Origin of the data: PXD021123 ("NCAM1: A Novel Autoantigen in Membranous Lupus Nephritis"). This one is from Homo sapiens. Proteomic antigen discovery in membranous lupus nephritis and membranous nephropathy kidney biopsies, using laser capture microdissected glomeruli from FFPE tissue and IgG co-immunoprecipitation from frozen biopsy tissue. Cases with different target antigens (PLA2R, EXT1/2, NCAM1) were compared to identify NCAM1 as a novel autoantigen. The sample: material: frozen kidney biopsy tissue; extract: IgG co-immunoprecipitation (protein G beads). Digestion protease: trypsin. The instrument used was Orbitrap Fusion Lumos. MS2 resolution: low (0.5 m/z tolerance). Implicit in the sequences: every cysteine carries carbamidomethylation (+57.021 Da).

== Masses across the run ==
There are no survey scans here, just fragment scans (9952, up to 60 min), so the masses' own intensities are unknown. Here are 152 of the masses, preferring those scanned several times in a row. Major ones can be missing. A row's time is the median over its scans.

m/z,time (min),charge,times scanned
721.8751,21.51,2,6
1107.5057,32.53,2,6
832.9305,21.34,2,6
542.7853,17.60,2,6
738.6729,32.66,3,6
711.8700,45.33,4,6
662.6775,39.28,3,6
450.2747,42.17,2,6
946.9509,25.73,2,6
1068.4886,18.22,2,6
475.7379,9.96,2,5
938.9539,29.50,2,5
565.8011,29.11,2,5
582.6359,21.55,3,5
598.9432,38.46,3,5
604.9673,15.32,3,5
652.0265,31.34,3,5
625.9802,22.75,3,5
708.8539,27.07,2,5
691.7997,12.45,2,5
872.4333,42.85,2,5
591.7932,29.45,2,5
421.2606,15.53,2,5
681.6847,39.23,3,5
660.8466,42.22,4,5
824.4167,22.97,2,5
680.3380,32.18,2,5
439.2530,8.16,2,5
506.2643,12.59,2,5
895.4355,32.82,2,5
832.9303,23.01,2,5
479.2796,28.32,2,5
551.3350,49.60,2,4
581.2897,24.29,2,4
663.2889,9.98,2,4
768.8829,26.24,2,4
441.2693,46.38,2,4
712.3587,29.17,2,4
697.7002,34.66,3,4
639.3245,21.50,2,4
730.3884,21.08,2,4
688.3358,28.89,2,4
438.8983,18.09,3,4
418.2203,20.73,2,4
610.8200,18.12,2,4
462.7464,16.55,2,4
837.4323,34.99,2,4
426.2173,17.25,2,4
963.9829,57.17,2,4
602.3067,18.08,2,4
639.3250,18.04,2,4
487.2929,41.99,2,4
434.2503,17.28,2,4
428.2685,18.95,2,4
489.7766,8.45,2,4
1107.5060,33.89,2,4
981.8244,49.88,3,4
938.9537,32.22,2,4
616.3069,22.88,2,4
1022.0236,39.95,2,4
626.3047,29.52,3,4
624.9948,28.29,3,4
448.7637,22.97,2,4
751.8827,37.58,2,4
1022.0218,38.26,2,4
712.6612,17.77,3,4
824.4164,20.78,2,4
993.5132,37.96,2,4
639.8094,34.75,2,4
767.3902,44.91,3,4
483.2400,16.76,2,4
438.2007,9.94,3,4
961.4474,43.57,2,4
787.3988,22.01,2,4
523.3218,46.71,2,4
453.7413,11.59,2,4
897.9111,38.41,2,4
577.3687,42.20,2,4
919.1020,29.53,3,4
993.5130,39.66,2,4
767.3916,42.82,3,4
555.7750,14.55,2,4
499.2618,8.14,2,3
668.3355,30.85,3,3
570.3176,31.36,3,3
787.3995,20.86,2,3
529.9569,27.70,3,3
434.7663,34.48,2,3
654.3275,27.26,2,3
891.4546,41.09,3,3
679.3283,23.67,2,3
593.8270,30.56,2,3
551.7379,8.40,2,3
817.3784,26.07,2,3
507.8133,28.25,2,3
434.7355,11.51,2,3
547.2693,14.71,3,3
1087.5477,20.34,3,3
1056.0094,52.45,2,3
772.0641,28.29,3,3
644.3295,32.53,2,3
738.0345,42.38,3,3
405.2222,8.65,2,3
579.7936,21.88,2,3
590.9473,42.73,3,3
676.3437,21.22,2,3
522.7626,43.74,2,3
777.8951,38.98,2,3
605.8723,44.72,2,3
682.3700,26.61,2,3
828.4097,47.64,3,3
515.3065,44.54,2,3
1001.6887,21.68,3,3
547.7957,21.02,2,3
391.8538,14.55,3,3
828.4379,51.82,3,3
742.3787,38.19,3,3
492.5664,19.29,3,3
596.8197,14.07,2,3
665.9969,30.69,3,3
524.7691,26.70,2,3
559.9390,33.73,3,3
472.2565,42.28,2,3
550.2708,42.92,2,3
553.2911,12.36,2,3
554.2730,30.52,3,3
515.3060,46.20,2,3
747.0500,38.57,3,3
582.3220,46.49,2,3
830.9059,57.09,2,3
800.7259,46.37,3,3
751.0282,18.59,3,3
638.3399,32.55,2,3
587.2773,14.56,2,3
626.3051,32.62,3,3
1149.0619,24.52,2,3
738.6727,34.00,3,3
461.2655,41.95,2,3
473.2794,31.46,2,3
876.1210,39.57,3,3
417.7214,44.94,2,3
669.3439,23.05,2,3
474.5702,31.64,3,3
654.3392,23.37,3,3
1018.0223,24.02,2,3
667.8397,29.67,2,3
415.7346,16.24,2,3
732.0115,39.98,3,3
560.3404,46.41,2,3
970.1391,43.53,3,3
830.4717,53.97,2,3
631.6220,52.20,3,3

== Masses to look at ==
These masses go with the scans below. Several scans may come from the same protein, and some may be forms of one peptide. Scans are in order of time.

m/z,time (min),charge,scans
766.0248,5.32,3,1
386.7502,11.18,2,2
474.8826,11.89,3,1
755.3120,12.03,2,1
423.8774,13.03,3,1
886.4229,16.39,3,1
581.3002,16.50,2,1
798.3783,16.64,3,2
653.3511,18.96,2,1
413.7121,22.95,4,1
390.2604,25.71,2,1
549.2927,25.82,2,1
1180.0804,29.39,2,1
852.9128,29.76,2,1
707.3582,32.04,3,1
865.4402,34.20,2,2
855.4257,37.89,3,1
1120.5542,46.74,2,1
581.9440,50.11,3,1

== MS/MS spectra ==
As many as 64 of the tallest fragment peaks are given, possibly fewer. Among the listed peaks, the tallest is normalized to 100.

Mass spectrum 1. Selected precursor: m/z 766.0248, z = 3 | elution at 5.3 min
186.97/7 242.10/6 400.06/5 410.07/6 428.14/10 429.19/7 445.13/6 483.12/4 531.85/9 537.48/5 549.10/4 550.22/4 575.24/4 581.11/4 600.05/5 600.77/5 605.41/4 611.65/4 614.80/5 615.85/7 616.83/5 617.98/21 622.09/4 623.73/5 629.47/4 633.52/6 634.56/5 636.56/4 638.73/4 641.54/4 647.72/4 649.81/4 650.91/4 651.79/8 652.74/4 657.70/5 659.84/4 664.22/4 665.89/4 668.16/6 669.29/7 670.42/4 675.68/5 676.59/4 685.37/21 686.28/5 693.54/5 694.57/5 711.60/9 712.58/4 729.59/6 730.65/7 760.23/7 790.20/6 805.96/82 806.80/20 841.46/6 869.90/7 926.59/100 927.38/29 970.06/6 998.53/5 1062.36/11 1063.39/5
Leading candidate: GENGSP[Oxidation]GAP[Oxidation]GAP[Oxidation]GHP[Oxidation]GPP[Oxidation]GPVGPAGK 0.35; alternatively GENGSP[Oxidation]GAP[Oxidation]GAP[Oxidation]GHPGPP[Oxidation]GP[Oxidation]VGPAGK 0.15; alternatively GENGSP[Oxidation]GAP[Oxidation]GAP[Oxidation]GHP[Oxidation]GPPGP[Oxidation]VGPAGK 0.05; alternatively GENGSP[Oxidation]GAP[Oxidation]GAP[Oxidation]GHPGP[Oxidation]P[Oxidation]GPVGPAGK 0.05
Localization is not certain.
From: Collagen alpha-1(III) chain (COL3A1, P02461), if the peptide is right
Peak identities (first sequence): b5-NH3 (428.14); b5 (445.13); y12 2+ (531.85); b14 2+ or y21 3+ (617.98); y15 2+ (685.37); y18 2+ (805.96); y19 2+ (841.46); y20 2+ (869.90); y21 2+ (926.59); y22 2+ (970.06); y23 2+ (998.53); y12 (1062.36); y12 isotope (1063.39)

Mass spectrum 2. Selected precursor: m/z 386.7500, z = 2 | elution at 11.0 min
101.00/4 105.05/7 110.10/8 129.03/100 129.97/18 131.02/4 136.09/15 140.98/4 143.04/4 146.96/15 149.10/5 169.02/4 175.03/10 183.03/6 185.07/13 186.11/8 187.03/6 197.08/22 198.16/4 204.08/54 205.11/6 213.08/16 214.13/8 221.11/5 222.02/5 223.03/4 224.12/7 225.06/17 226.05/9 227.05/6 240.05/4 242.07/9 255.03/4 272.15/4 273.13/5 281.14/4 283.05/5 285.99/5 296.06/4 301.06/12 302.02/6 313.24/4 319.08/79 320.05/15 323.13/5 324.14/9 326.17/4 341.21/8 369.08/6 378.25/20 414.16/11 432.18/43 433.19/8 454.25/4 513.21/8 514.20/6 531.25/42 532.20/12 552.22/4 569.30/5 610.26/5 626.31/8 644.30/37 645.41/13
Leading candidate: KILDVGK 0.40; alternatively KLVPSTK 0.15
Another sequence also explains some of the peaks.
Peak identities (first sequence): a1 (101.00); y1-H2O (129.03); y1 (146.96); y2 (204.08); b2-H2O (224.12); b2-NH3 (225.06); b2 (242.07); y5-H2O (513.21); y5 (531.25); y5 isotope (532.20); b5-NH3 (552.22); b5 (569.30); b6 (626.31); y6 (644.30); y6 isotope (645.41)

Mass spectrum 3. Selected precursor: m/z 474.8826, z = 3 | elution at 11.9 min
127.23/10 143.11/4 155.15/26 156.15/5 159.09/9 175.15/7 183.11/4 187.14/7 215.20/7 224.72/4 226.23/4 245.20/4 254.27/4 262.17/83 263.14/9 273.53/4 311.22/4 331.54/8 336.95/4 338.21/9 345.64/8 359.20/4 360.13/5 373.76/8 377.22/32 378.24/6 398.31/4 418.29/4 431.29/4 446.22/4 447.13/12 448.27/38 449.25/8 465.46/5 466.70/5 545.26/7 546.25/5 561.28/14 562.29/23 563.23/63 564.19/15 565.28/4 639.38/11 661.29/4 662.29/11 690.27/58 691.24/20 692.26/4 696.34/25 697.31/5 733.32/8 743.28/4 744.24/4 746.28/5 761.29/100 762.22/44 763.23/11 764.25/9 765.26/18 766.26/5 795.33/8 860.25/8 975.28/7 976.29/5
Leading candidate: MSTQDPSDLWSR 0.99
From: Dual adapter for phosphotyrosine and 3-phosphotyrosine and 3-phosphoinositide (DAPP1, Q9UN19)
Peak identities: Imm-W (159.09); y1 (175.15); y2-NH3 (245.20); y2 (262.17); y3 (448.27); y3 isotope (449.25); b5-H2O (545.26); y4 (561.28); b5 (563.23); b5 isotope (564.19); y7 (860.25)

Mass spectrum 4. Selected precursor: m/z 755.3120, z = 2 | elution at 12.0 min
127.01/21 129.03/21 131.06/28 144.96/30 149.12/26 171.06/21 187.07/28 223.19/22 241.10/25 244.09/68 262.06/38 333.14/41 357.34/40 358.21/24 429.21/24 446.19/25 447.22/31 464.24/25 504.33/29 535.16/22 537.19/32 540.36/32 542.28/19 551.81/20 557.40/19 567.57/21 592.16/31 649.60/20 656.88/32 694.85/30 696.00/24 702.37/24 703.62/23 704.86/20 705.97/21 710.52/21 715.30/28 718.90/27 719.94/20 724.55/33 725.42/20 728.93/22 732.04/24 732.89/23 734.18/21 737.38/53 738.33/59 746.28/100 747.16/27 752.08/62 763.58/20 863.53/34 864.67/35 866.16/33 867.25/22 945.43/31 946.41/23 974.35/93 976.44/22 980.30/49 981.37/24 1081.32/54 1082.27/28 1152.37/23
Leading candidate: DQNATNNGCAMASR 0.99
From: Tubulointerstitial nephritis antigen (TINAG, Q9UJW2)
Peak identities: b2 (244.09); y2 (262.06); y3 (333.14); b4 (429.21); y4-H2O (446.19); y4 (464.24); y5 (535.16); y7-H2O (734.18); p-H2O 2+ (746.28); y7 (752.08); y8 (866.16); y8 isotope (867.25); y9 (980.30); y9 isotope (981.37); y10 (1081.32); y10 isotope (1082.27); y11 (1152.37)

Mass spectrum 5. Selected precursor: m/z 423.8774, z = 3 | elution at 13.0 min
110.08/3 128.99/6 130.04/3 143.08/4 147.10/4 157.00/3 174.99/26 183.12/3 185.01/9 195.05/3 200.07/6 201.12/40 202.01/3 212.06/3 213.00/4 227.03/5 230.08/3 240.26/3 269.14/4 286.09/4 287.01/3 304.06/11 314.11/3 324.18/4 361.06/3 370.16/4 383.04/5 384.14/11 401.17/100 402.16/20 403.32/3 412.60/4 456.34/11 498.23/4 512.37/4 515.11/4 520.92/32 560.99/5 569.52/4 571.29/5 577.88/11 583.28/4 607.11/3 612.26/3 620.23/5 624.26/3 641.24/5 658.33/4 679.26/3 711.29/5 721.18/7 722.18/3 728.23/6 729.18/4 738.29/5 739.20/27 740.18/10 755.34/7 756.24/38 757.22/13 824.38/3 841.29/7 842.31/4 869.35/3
Leading candidate: EVGDMAPIYFK 0.90
From: CWF19-like protein 2 (CWF19L2, Q2TBE0)
Peak identities: y1 (147.10); a2 (201.12); b3 (286.09); b4-NH3 (384.14); b4 (401.17); b4 isotope (402.16); y9 2+ (520.92); y6 (738.29); y7 (869.35)

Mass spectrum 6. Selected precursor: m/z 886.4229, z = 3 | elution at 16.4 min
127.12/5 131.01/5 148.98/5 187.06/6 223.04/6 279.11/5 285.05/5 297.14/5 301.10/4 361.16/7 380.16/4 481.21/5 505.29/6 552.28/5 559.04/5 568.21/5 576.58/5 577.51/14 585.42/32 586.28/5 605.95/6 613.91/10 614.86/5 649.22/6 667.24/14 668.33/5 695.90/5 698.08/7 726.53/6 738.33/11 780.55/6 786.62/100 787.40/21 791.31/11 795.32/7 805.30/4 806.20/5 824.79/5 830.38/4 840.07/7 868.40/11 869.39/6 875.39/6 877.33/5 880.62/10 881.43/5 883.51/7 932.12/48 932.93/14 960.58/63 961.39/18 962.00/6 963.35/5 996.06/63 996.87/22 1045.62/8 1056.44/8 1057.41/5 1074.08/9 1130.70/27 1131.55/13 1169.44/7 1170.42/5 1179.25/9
Leading candidate: GEGGPP[Oxidation]GVAGPP[Oxidation]GGSGPAGP[Oxidation]P[Oxidation]GP[Oxidation]QGVKGER 0.55; alternatively GEGGPP[Oxidation]GVAGPP[Oxidation]GGSGP[Oxidation]AGPP[Oxidation]GP[Oxidation]QGVKGER 0.10
Localization is not certain.
From: Collagen alpha-1(III) chain (COL3A1, P02461), if the peptide is right
Peak identities (first sequence): b2 (187.06); b4 (301.10); y3 (361.16); b5-H2O (380.16); b7 (568.21); y11 2+ (585.42); y12 2+ (613.91); b8 (667.24); b8 isotope (668.33); y15 2+ (726.53); b9 (738.33); y26 3+ (786.62); b10 (795.32); y8-H2O (868.40); p-H2O 3+ (880.62); y19 2+ (883.51); y20 2+ (932.12); y21 2+ (960.58); y22 2+ (996.06); y23 2+ (1045.62); y10 (1056.44); y10 isotope (1057.41); y24 2+ (1074.08); y25 2+ (1130.70); y11 (1169.44); y11 isotope (1170.42); y26 2+ (1179.25)

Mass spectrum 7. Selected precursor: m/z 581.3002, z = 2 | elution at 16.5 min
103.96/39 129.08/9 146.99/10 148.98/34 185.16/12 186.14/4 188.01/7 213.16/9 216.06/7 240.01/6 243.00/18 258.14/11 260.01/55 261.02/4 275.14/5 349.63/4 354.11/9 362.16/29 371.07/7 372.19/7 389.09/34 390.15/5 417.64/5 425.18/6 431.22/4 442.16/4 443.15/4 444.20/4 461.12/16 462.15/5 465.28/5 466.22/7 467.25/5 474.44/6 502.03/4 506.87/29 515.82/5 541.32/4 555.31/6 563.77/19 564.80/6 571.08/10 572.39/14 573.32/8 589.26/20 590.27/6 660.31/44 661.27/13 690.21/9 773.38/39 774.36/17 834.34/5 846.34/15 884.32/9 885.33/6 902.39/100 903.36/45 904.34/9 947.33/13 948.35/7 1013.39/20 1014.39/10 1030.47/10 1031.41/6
Leading candidate: MQELALSEGAL 0.70; alternatively MEEAEQLALK 0.15
Another sequence also explains some of the peaks.
From: DnaJ homolog subfamily C member 13 (DNAJC13, O75165), if the peptide is right
Peak identities (first sequence): y2-H2O (185.16); b2-NH3 (243.00); b2 (260.01); b3 or y4 (389.09); b5-H2O (555.31); p-H2O 2+ (572.39); y6 (589.26); y6 isotope (590.27); y7 (660.31); y7 isotope (661.27); y8 (773.38); y8 isotope (774.36); b8-H2O (884.32); y9 (902.39); y9 isotope (903.36); b10-NH3 (1013.39); b10-NH3 isotope (1014.39); y10 or b10 (1030.47)

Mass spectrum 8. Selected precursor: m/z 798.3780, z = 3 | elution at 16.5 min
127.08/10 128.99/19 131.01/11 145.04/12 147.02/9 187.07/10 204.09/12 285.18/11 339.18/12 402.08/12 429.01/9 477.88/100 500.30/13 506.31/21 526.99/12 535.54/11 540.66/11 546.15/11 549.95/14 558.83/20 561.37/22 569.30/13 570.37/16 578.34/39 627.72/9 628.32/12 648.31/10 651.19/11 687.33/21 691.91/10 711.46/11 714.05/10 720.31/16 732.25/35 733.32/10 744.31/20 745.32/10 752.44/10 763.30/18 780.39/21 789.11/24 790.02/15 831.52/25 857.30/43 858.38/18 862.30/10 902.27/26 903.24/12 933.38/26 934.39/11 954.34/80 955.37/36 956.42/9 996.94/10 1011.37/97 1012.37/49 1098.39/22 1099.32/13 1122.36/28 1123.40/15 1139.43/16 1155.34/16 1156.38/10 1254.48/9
Leading candidate: RSAGGGAGPGGAAGGGVGGGDEPGSPAQGK 0.90
From: Twist-related protein 1 (TWIST1, Q15672)
Peak identities: a1 or y1-H2O (128.99); y1 (147.02); y2-NH3 or b4 2+ (187.07); y2 (204.09); y5 (500.30); y6-H2O (569.30); y14 2+ (628.32); b9 (711.46); y17 2+ (714.05); y24 2+ (954.34); y26 2+ (1011.37); y13-NH3 (1139.43)

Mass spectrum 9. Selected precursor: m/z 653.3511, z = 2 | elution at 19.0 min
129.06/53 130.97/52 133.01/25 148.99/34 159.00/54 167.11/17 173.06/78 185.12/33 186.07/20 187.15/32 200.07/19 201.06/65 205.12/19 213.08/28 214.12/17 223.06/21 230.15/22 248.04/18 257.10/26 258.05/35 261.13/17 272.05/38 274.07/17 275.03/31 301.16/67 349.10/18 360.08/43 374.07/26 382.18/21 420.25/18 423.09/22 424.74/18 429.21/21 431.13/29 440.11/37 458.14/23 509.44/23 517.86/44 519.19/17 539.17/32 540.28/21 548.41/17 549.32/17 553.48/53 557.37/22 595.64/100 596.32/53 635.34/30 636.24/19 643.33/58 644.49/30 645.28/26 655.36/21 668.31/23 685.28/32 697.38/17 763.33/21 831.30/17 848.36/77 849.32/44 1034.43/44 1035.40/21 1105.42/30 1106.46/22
Leading candidate: GTIWNLYSVPR 0.99
From: Folliculin-interacting protein 2 (FNIP2, Q9P278)
Peak identities: a2 (130.97); y2 or b3 (272.05); y7 2+ (424.74); b4-H2O (440.11); y4 or b4 (458.14); y8 2+ (517.86); b6-NH3 (668.31); b6 (685.28); b7-NH3 or y7-NH3 (831.30); y7 (848.36); y7 isotope (849.32); y8 (1034.43); y8 isotope (1035.40)

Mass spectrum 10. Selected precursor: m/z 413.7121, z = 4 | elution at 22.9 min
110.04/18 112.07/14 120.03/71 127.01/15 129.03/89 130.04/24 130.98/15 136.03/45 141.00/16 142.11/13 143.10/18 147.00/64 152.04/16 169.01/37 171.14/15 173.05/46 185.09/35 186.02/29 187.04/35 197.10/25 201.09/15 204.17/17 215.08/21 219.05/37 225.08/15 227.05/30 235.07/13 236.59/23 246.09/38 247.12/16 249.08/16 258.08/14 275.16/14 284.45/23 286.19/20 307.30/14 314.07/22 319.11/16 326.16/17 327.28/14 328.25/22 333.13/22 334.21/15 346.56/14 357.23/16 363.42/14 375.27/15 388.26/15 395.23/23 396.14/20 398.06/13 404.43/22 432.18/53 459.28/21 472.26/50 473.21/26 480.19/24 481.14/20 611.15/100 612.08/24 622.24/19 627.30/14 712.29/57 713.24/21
Leading candidate: GQFVMEHHTLPEVK 0.99
From: Extracellular matrix organizing protein FRAS1 (FRAS1, Q86XX4)
Peak identities: Imm-H (110.04); Imm-F (120.03); y1-H2O (129.03); y1 (147.00); b2-NH3 (169.01); y2 (246.09); b3 (333.13); y3 (375.27); b4 (432.18); y4 (472.26); y10 2+ (611.15)

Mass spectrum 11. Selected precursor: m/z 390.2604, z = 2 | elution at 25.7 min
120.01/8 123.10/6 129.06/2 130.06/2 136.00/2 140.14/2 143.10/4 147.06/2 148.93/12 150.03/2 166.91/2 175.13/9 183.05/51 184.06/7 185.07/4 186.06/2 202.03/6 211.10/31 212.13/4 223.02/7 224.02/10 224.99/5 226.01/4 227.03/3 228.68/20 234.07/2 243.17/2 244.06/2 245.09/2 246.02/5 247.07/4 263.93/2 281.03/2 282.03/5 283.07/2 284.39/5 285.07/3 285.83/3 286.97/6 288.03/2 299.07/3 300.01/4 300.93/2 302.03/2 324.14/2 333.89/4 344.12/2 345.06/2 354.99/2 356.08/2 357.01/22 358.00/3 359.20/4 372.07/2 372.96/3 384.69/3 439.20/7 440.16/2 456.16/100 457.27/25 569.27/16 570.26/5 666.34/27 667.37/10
Leading candidate: IPIPIAR 0.35; alternatively LPIPLAR 0.30; alternatively LPLPLAR 0.30
These differ only by I and L, which have the same mass.
From: Cytochrome P450 4A11 (CYP4A11, Q02928) (or a close relative)
Peak identities (first sequence): y1 (175.13); a2 (183.05); b2 (211.10); y4 2+ (228.68); y2 (246.02); b3 (324.14); y3 (359.20); y4-NH3 (439.20); y4-NH3 isotope (440.16); y4 (456.16); y4 isotope (457.27); y5 (569.27); y5 isotope (570.26); y6 (666.34); y6 isotope (667.37)

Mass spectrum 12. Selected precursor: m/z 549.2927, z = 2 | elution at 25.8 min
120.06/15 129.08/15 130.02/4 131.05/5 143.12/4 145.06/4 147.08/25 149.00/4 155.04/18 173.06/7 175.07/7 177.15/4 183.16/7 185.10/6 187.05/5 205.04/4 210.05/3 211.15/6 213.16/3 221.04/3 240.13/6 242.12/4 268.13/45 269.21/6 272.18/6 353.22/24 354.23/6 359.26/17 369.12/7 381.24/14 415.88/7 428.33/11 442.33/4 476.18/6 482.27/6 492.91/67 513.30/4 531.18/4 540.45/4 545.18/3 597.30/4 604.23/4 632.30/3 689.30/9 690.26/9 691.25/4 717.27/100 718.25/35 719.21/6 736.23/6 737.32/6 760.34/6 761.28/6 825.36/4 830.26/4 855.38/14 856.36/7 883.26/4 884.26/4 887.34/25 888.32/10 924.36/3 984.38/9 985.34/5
Leading candidate: IPGLP[Oxidation]GAP[Oxidation]GMR 0.65; alternatively IPGLP[Oxidation]GAPGM[Oxidation]R 0.10
Localization is not certain.
From: Collagen alpha-4(IV) chain (COL4A4, P53420), if the peptide is right
Peak identities (first sequence): y1 (175.07); a2 (183.16); b2 (211.15); a3 (240.13); b3 (268.13); a4 (353.22); y7 2+ (359.26); b4 (381.24); y4 (476.18); y10 2+ (492.91); y7 (717.27); y7 isotope (718.25); y9 (887.34); y9 isotope (888.32); y10 (984.38); y10 isotope (985.34)

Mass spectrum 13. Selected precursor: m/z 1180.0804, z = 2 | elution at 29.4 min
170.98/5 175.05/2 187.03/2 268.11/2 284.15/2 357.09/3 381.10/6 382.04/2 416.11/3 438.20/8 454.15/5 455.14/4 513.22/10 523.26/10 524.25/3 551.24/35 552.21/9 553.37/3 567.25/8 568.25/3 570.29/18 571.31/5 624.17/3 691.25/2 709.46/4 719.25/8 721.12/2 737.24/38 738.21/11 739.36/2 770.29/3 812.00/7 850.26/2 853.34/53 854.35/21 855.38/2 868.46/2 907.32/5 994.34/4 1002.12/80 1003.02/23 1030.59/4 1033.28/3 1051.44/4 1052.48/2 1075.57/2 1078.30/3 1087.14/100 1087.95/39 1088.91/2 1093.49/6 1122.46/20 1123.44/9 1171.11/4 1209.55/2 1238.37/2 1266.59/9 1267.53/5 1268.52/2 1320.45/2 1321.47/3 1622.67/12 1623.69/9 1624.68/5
Leading candidate: GEP[Oxidation]GPP[Oxidation]GLP[Oxidation]GSVGSP[Oxidation]GVP[Oxidation]GIGPP[Oxidation]GAR 0.70
From: Collagen alpha-1(IV) chain (COL4A1, P02462), if the peptide is right
Peak identities: y1 (175.05); b2 (187.03); b4 (357.09); y4 (416.11); b5 (454.15); y5 (513.22); b6 (567.25); b6 isotope (568.25); y6 (570.29); y6 isotope (571.31); b7 (624.17); a8 (709.46); b8-H2O (719.25); b8 (737.24); b8 isotope (738.21); y18 2+ (812.00); b9 (850.26); y9 (853.34); y9 isotope (854.35); b10 (907.32); b11 (994.34); y22 2+ (1002.12); y23 2+ (1030.59); b12-H2O (1075.57); y24 2+ (1087.14); b12 (1093.49); y12 (1122.46); y12 isotope (1123.44); p-H2O 2+ (1171.11); y14 (1266.59); y14 isotope (1267.53); y18 (1622.67); y18 isotope (1623.69)

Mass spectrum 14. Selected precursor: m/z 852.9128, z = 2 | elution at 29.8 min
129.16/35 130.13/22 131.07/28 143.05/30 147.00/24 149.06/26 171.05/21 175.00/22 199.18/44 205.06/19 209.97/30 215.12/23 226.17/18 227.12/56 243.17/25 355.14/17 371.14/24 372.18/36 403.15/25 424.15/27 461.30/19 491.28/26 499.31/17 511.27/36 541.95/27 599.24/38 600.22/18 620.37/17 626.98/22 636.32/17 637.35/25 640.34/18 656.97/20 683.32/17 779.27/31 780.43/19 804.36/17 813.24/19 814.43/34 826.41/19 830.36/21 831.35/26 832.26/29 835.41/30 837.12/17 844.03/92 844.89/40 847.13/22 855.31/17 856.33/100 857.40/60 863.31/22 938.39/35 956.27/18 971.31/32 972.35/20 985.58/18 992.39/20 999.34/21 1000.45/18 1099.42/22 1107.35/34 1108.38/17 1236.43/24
Leading candidate: LLLEEDENEESGSIK 0.99
From: DnaJ homolog subfamily C member 13 (DNAJC13, O75165)
Peak identities: y1-H2O (129.16); y1 (147.00); a2 (199.18); b2 (227.12); y2-NH3 (243.17); y5 (491.28); y6 (620.37); y12 2+ (683.32); p-H2O 2+ (844.03); y8 (863.31); b8-H2O (938.39); b8 (956.27); y9 (992.39); y10 (1107.35); y10 isotope (1108.38); y11 (1236.43)

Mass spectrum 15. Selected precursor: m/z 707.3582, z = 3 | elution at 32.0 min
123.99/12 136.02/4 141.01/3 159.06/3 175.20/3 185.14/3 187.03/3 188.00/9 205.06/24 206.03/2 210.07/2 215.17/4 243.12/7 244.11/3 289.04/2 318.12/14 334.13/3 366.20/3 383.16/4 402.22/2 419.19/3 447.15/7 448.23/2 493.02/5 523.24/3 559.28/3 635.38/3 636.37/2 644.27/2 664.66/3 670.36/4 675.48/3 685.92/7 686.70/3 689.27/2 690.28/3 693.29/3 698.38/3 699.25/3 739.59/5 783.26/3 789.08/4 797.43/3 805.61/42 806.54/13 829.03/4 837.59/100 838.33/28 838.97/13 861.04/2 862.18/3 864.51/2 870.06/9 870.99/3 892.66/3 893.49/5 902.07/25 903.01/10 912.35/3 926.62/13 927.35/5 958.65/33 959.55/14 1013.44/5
Leading candidate: GM[Oxidation]LEPVQRPDVVLM[Oxidation]GAGYR 0.99
From: Basement membrane-specific heparan sulfate proteoglycan core protein (HSPG2, P98160)
Peak identities: Imm-Y (136.02); y1 (175.20); b2-H2O (187.03); b2-NH3 (188.00); b2 (205.06); b3 (318.12); b4 (447.15); y5 (523.24); y6 (670.36); y12 2+ (675.48); y14 2+ (789.08); y15 2+ (837.59); y16 2+ (902.07); b8 (927.35); y17 2+ (958.65)

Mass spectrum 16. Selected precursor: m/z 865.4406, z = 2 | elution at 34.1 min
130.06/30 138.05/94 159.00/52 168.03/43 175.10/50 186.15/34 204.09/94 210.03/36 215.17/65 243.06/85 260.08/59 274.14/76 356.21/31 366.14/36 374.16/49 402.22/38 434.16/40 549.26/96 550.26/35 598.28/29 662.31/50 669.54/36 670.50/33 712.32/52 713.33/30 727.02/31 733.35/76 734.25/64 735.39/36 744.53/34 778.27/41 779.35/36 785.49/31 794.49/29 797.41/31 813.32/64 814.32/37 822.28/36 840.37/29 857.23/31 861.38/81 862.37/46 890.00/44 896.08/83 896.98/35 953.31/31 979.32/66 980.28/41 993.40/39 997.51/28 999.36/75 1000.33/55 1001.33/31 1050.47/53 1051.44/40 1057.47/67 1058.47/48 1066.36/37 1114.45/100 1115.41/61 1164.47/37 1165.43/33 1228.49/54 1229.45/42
Leading candidate: EIMQNGPVQAIM[Oxidation]QVR 0.99
From: Tubulointerstitial nephritis antigen (TINAG, Q9UJW2)
Peak identities: y1 (175.10); a2 (215.17); b2 (243.06); y2 (274.14); b3 (374.16); y3 (402.22); y4 (549.26); y4 isotope (550.26); b5-H2O (598.28); y5 (662.31); y6 (733.35); y13 2+ (744.53); y7 (861.38); y7 isotope (862.37); b9 (997.51); b10-H2O (1050.47); b10-H2O isotope (1051.44); y9 (1057.47); y9 isotope (1058.47); y10 (1114.45); y10 isotope (1115.41); y11 (1228.49); y11 isotope (1229.45)

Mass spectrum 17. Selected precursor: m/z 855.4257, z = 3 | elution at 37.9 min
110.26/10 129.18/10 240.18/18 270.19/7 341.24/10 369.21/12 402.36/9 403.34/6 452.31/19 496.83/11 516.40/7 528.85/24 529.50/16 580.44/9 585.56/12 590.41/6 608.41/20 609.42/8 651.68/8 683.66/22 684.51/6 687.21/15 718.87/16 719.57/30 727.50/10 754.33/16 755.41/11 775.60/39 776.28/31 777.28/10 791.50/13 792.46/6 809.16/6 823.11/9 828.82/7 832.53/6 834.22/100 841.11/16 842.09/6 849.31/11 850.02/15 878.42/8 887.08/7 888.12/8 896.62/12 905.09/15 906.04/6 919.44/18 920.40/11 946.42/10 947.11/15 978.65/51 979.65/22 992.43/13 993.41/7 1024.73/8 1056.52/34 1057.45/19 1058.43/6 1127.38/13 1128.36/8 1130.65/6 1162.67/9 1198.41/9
Leading candidate: RSTATQM[Oxidation]APPGGPPAAPPGGRGHSHR 0.90
From: C-Jun-amino-terminal kinase-interacting protein 1 (MAPK8IP1, Q9UQF2)
Peak identities: Imm-H (110.26); a1 (129.18); b10 2+ or y10 2+ (529.50); b14 2+ or y21 3+ (683.66); b15 2+ (718.87); y16 2+ or b16 2+ (754.33); y19 2+ (887.08); y21 2+ (1024.73); b24 2+ (1127.38)

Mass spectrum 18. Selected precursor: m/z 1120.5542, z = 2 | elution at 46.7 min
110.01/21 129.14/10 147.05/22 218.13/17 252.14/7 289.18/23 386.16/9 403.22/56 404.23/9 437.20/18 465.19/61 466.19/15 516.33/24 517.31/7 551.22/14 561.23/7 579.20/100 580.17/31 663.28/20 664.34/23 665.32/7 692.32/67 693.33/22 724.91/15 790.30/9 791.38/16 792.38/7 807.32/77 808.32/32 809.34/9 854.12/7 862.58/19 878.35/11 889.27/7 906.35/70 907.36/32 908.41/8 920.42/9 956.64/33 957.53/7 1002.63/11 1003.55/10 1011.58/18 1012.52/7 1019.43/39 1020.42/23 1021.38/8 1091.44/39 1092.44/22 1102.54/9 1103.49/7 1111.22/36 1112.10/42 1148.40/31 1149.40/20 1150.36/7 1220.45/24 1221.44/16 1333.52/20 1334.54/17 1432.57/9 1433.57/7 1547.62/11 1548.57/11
Leading candidate: QDGMFDLVANGGASLTLVFER 0.85
From: Teneurin-3 (TENM3, Q9P273)
Peak identities: a5 (551.22); b5-H2O (561.23); b5 (579.20); b5 isotope (580.17); y5 (663.28); b7-NH3 (790.30); b7 (807.32); b7 isotope (808.32); a8 (878.35); b8-NH3 (889.27); b8 (906.35); b8 isotope (907.36); b10 (1091.44); b10 isotope (1092.44); p-H2O 2+ (1111.22); b11 (1148.40); b11 isotope (1149.40)

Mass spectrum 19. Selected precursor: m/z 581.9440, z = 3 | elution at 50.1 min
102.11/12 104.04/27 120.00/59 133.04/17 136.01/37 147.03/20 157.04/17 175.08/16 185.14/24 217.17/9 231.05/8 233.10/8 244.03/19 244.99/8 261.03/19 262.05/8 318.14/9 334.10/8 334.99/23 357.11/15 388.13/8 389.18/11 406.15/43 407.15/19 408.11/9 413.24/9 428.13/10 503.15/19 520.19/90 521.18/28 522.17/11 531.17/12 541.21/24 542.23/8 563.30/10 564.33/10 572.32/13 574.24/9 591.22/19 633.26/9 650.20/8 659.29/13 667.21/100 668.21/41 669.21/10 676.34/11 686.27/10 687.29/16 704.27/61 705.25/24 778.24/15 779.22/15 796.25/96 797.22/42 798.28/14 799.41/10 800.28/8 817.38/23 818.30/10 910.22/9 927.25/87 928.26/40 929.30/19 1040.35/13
Leading candidate: [Acetyl]-M[Oxidation]NPESSIFIEDYLK 0.80
From: Apolipoprotein L2 (APOL2, Q9BQE5), if the peptide is right
Peak identities: Imm-F (120.00); Imm-Y (136.01); y1 (147.03); y5 2+ (334.10); y3-NH3 (406.15); y5-NH3 (650.20); y5 (667.21); y5 isotope (668.21); b6-H2O (686.27); b6 (704.27); b6 isotope (705.25); y13 2+ (778.24); b7 (817.38); b7 isotope (818.30); y7 (927.25); y7 isotope (928.26); y8 (1040.35)

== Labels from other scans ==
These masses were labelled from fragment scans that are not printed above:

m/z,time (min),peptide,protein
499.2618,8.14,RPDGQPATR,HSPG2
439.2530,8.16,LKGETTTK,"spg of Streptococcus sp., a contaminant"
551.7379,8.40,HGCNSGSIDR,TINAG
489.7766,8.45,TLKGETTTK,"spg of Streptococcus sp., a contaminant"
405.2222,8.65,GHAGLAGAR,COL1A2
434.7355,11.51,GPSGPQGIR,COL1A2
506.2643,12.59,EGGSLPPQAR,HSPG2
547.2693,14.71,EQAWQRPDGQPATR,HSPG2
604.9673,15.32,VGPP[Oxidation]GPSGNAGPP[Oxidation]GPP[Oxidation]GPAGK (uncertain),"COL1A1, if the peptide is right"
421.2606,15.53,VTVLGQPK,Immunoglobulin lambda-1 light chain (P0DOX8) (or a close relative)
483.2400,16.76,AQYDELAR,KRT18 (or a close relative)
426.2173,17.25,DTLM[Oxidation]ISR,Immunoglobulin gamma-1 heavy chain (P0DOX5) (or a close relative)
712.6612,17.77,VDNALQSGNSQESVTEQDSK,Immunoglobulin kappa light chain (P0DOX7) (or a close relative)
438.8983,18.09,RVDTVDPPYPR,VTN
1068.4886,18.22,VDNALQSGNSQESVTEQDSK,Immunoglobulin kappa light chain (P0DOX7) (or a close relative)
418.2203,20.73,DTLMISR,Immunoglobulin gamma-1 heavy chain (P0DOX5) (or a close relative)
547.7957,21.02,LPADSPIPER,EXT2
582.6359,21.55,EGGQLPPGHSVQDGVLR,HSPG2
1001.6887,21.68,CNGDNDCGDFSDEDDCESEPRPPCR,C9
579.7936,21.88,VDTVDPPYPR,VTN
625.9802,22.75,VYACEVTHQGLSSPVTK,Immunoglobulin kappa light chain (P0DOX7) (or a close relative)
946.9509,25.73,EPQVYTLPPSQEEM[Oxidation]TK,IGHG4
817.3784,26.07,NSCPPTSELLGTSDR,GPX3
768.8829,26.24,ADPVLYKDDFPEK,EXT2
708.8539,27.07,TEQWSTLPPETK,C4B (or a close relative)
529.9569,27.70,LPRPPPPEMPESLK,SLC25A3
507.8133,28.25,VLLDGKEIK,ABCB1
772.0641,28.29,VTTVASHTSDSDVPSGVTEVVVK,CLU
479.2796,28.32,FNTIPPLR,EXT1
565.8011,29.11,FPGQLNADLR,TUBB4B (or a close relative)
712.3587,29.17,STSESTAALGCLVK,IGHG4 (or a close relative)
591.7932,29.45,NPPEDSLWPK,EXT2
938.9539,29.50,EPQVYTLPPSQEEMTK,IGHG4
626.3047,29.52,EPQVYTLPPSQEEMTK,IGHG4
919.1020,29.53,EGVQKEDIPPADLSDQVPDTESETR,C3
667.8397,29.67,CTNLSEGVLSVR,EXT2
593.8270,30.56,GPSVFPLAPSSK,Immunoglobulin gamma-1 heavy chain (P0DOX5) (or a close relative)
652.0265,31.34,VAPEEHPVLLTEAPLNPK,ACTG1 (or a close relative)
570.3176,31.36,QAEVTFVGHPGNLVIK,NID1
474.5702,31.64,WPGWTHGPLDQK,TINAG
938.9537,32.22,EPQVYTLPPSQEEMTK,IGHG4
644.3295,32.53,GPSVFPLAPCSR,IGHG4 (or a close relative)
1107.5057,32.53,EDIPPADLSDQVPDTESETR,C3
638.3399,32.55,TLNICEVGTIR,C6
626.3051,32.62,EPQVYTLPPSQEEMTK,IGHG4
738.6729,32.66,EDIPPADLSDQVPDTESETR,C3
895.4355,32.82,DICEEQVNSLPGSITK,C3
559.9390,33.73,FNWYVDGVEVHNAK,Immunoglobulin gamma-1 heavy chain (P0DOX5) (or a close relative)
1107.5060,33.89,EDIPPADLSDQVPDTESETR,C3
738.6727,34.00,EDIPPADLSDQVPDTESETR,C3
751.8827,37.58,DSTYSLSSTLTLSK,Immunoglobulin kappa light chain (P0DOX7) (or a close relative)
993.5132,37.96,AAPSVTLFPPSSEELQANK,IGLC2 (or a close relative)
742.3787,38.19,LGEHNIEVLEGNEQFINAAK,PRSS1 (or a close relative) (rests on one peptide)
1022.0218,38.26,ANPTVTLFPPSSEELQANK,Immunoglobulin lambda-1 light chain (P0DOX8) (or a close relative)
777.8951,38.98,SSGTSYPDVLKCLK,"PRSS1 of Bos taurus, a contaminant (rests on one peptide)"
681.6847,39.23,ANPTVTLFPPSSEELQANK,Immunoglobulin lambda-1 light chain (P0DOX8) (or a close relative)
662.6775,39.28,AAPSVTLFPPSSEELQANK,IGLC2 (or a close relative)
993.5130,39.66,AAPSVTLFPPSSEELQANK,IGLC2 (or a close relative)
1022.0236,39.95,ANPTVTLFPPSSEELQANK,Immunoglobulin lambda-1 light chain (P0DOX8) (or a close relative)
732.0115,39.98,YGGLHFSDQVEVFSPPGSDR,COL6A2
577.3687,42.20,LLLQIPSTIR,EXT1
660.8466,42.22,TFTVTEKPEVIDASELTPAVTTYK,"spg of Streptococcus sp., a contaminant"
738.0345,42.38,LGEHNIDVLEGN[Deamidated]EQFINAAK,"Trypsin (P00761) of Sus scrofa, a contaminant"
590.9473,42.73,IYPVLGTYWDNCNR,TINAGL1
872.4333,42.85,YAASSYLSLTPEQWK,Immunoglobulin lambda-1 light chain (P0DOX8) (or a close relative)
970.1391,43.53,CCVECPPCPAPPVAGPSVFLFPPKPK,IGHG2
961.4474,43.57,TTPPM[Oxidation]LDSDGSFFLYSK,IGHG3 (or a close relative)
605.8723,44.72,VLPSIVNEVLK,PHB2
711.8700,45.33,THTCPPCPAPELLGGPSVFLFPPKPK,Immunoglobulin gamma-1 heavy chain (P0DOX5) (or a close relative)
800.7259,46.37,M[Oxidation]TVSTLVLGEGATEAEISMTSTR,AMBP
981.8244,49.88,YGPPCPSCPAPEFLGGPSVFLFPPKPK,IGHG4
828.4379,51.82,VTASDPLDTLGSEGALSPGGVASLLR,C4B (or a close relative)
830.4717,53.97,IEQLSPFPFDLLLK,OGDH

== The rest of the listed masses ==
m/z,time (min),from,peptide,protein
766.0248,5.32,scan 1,GENGSP[Oxidation]GAP[Oxidation]GAP[Oxidation]GHP[Oxidation]GPP[Oxidation]GPVGPAGK (only a guess),"COL3A1, if the peptide is right"
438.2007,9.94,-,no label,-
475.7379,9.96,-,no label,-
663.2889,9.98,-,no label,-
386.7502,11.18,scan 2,KILDVGK (only a guess),-
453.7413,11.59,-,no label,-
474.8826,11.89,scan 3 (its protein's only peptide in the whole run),MSTQDPSDLWSR,DAPP1 (rests on one peptide)
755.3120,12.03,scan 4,DQNATNNGCAMASR,TINAG
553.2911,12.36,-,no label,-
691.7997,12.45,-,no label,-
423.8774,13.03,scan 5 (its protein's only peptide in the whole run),EVGDMAPIYFK,CWF19L2 (rests on one peptide)
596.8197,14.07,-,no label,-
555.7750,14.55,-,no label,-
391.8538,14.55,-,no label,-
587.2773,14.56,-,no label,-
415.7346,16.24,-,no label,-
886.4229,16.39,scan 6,GEGGPP[Oxidation]GVAGPP[Oxidation]GGSGPAGP[Oxidation]P[Oxidation]GP[Oxidation]QGVKGER (uncertain),"COL3A1, if the peptide is right"
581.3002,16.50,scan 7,MQELALSEGAL (uncertain),"DNAJC13, if the peptide is right"
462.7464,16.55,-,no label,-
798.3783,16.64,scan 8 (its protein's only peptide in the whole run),RSAGGGAGPGGAAGGGVGGGDEPGSPAQGK,TWIST1 (rests on one peptide)
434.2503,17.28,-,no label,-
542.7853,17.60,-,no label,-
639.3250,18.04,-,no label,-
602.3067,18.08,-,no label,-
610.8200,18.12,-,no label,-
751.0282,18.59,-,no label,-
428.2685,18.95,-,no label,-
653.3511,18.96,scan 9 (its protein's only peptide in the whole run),GTIWNLYSVPR,FNIP2 (rests on one peptide)
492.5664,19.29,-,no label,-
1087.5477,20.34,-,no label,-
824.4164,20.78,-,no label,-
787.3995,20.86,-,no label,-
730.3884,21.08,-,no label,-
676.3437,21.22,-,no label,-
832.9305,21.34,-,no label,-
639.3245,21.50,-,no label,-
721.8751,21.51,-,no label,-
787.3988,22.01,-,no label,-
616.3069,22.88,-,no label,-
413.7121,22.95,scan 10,GQFVMEHHTLPEVK,FRAS1
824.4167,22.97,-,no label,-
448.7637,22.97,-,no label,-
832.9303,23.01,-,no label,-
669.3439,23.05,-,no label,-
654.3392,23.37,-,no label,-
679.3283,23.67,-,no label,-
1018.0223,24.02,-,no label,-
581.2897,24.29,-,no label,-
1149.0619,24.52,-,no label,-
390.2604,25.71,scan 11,IPIPIAR (I or L uncertain),CYP4A11 (or a close relative)
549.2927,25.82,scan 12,IPGLP[Oxidation]GAP[Oxidation]GMR (uncertain),"COL4A4, if the peptide is right"
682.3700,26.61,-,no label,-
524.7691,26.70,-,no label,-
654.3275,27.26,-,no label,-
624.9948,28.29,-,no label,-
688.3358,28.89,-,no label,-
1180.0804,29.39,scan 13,GEP[Oxidation]GPP[Oxidation]GLP[Oxidation]GSVGSP[Oxidation]GVP[Oxidation]GIGPP[Oxidation]GAR (uncertain),"COL4A1, if the peptide is right"
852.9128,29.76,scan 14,LLLEEDENEESGSIK,DNAJC13
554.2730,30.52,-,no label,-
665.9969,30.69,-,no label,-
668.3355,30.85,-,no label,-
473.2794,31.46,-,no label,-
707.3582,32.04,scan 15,GM[Oxidation]LEPVQRPDVVLM[Oxidation]GAGYR,HSPG2
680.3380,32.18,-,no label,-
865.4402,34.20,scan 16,EIMQNGPVQAIM[Oxidation]QVR,TINAG
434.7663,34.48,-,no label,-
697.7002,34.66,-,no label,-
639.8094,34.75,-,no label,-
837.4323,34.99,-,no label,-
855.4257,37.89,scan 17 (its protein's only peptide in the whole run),RSTATQM[Oxidation]APPGGPPAAPPGGRGHSHR,MAPK8IP1 (rests on one peptide)
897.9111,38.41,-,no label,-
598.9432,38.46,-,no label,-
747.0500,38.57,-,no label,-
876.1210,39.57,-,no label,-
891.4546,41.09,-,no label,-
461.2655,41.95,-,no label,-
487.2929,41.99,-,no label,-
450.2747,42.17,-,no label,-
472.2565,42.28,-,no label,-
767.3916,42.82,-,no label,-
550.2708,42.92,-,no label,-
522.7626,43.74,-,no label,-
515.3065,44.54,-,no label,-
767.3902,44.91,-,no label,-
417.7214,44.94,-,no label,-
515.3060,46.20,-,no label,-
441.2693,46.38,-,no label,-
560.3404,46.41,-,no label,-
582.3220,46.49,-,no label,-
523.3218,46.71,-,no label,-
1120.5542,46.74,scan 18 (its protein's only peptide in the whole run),QDGMFDLVANGGASLTLVFER,TENM3 (rests on one peptide)
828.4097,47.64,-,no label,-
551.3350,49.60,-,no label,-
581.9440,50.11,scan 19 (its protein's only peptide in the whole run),[Acetyl]-M[Oxidation]NPESSIFIEDYLK (uncertain),"APOL2, if the peptide is right (rests on one peptide)"
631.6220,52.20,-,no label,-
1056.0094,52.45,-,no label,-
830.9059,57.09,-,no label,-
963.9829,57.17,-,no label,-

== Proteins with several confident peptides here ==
- Scans 4 and 16: 2 peptides of Tubulointerstitial nephritis antigen (TINAG, Q9UJW2). These scans cover residues 312-325 and 367-381 of its 476 residues.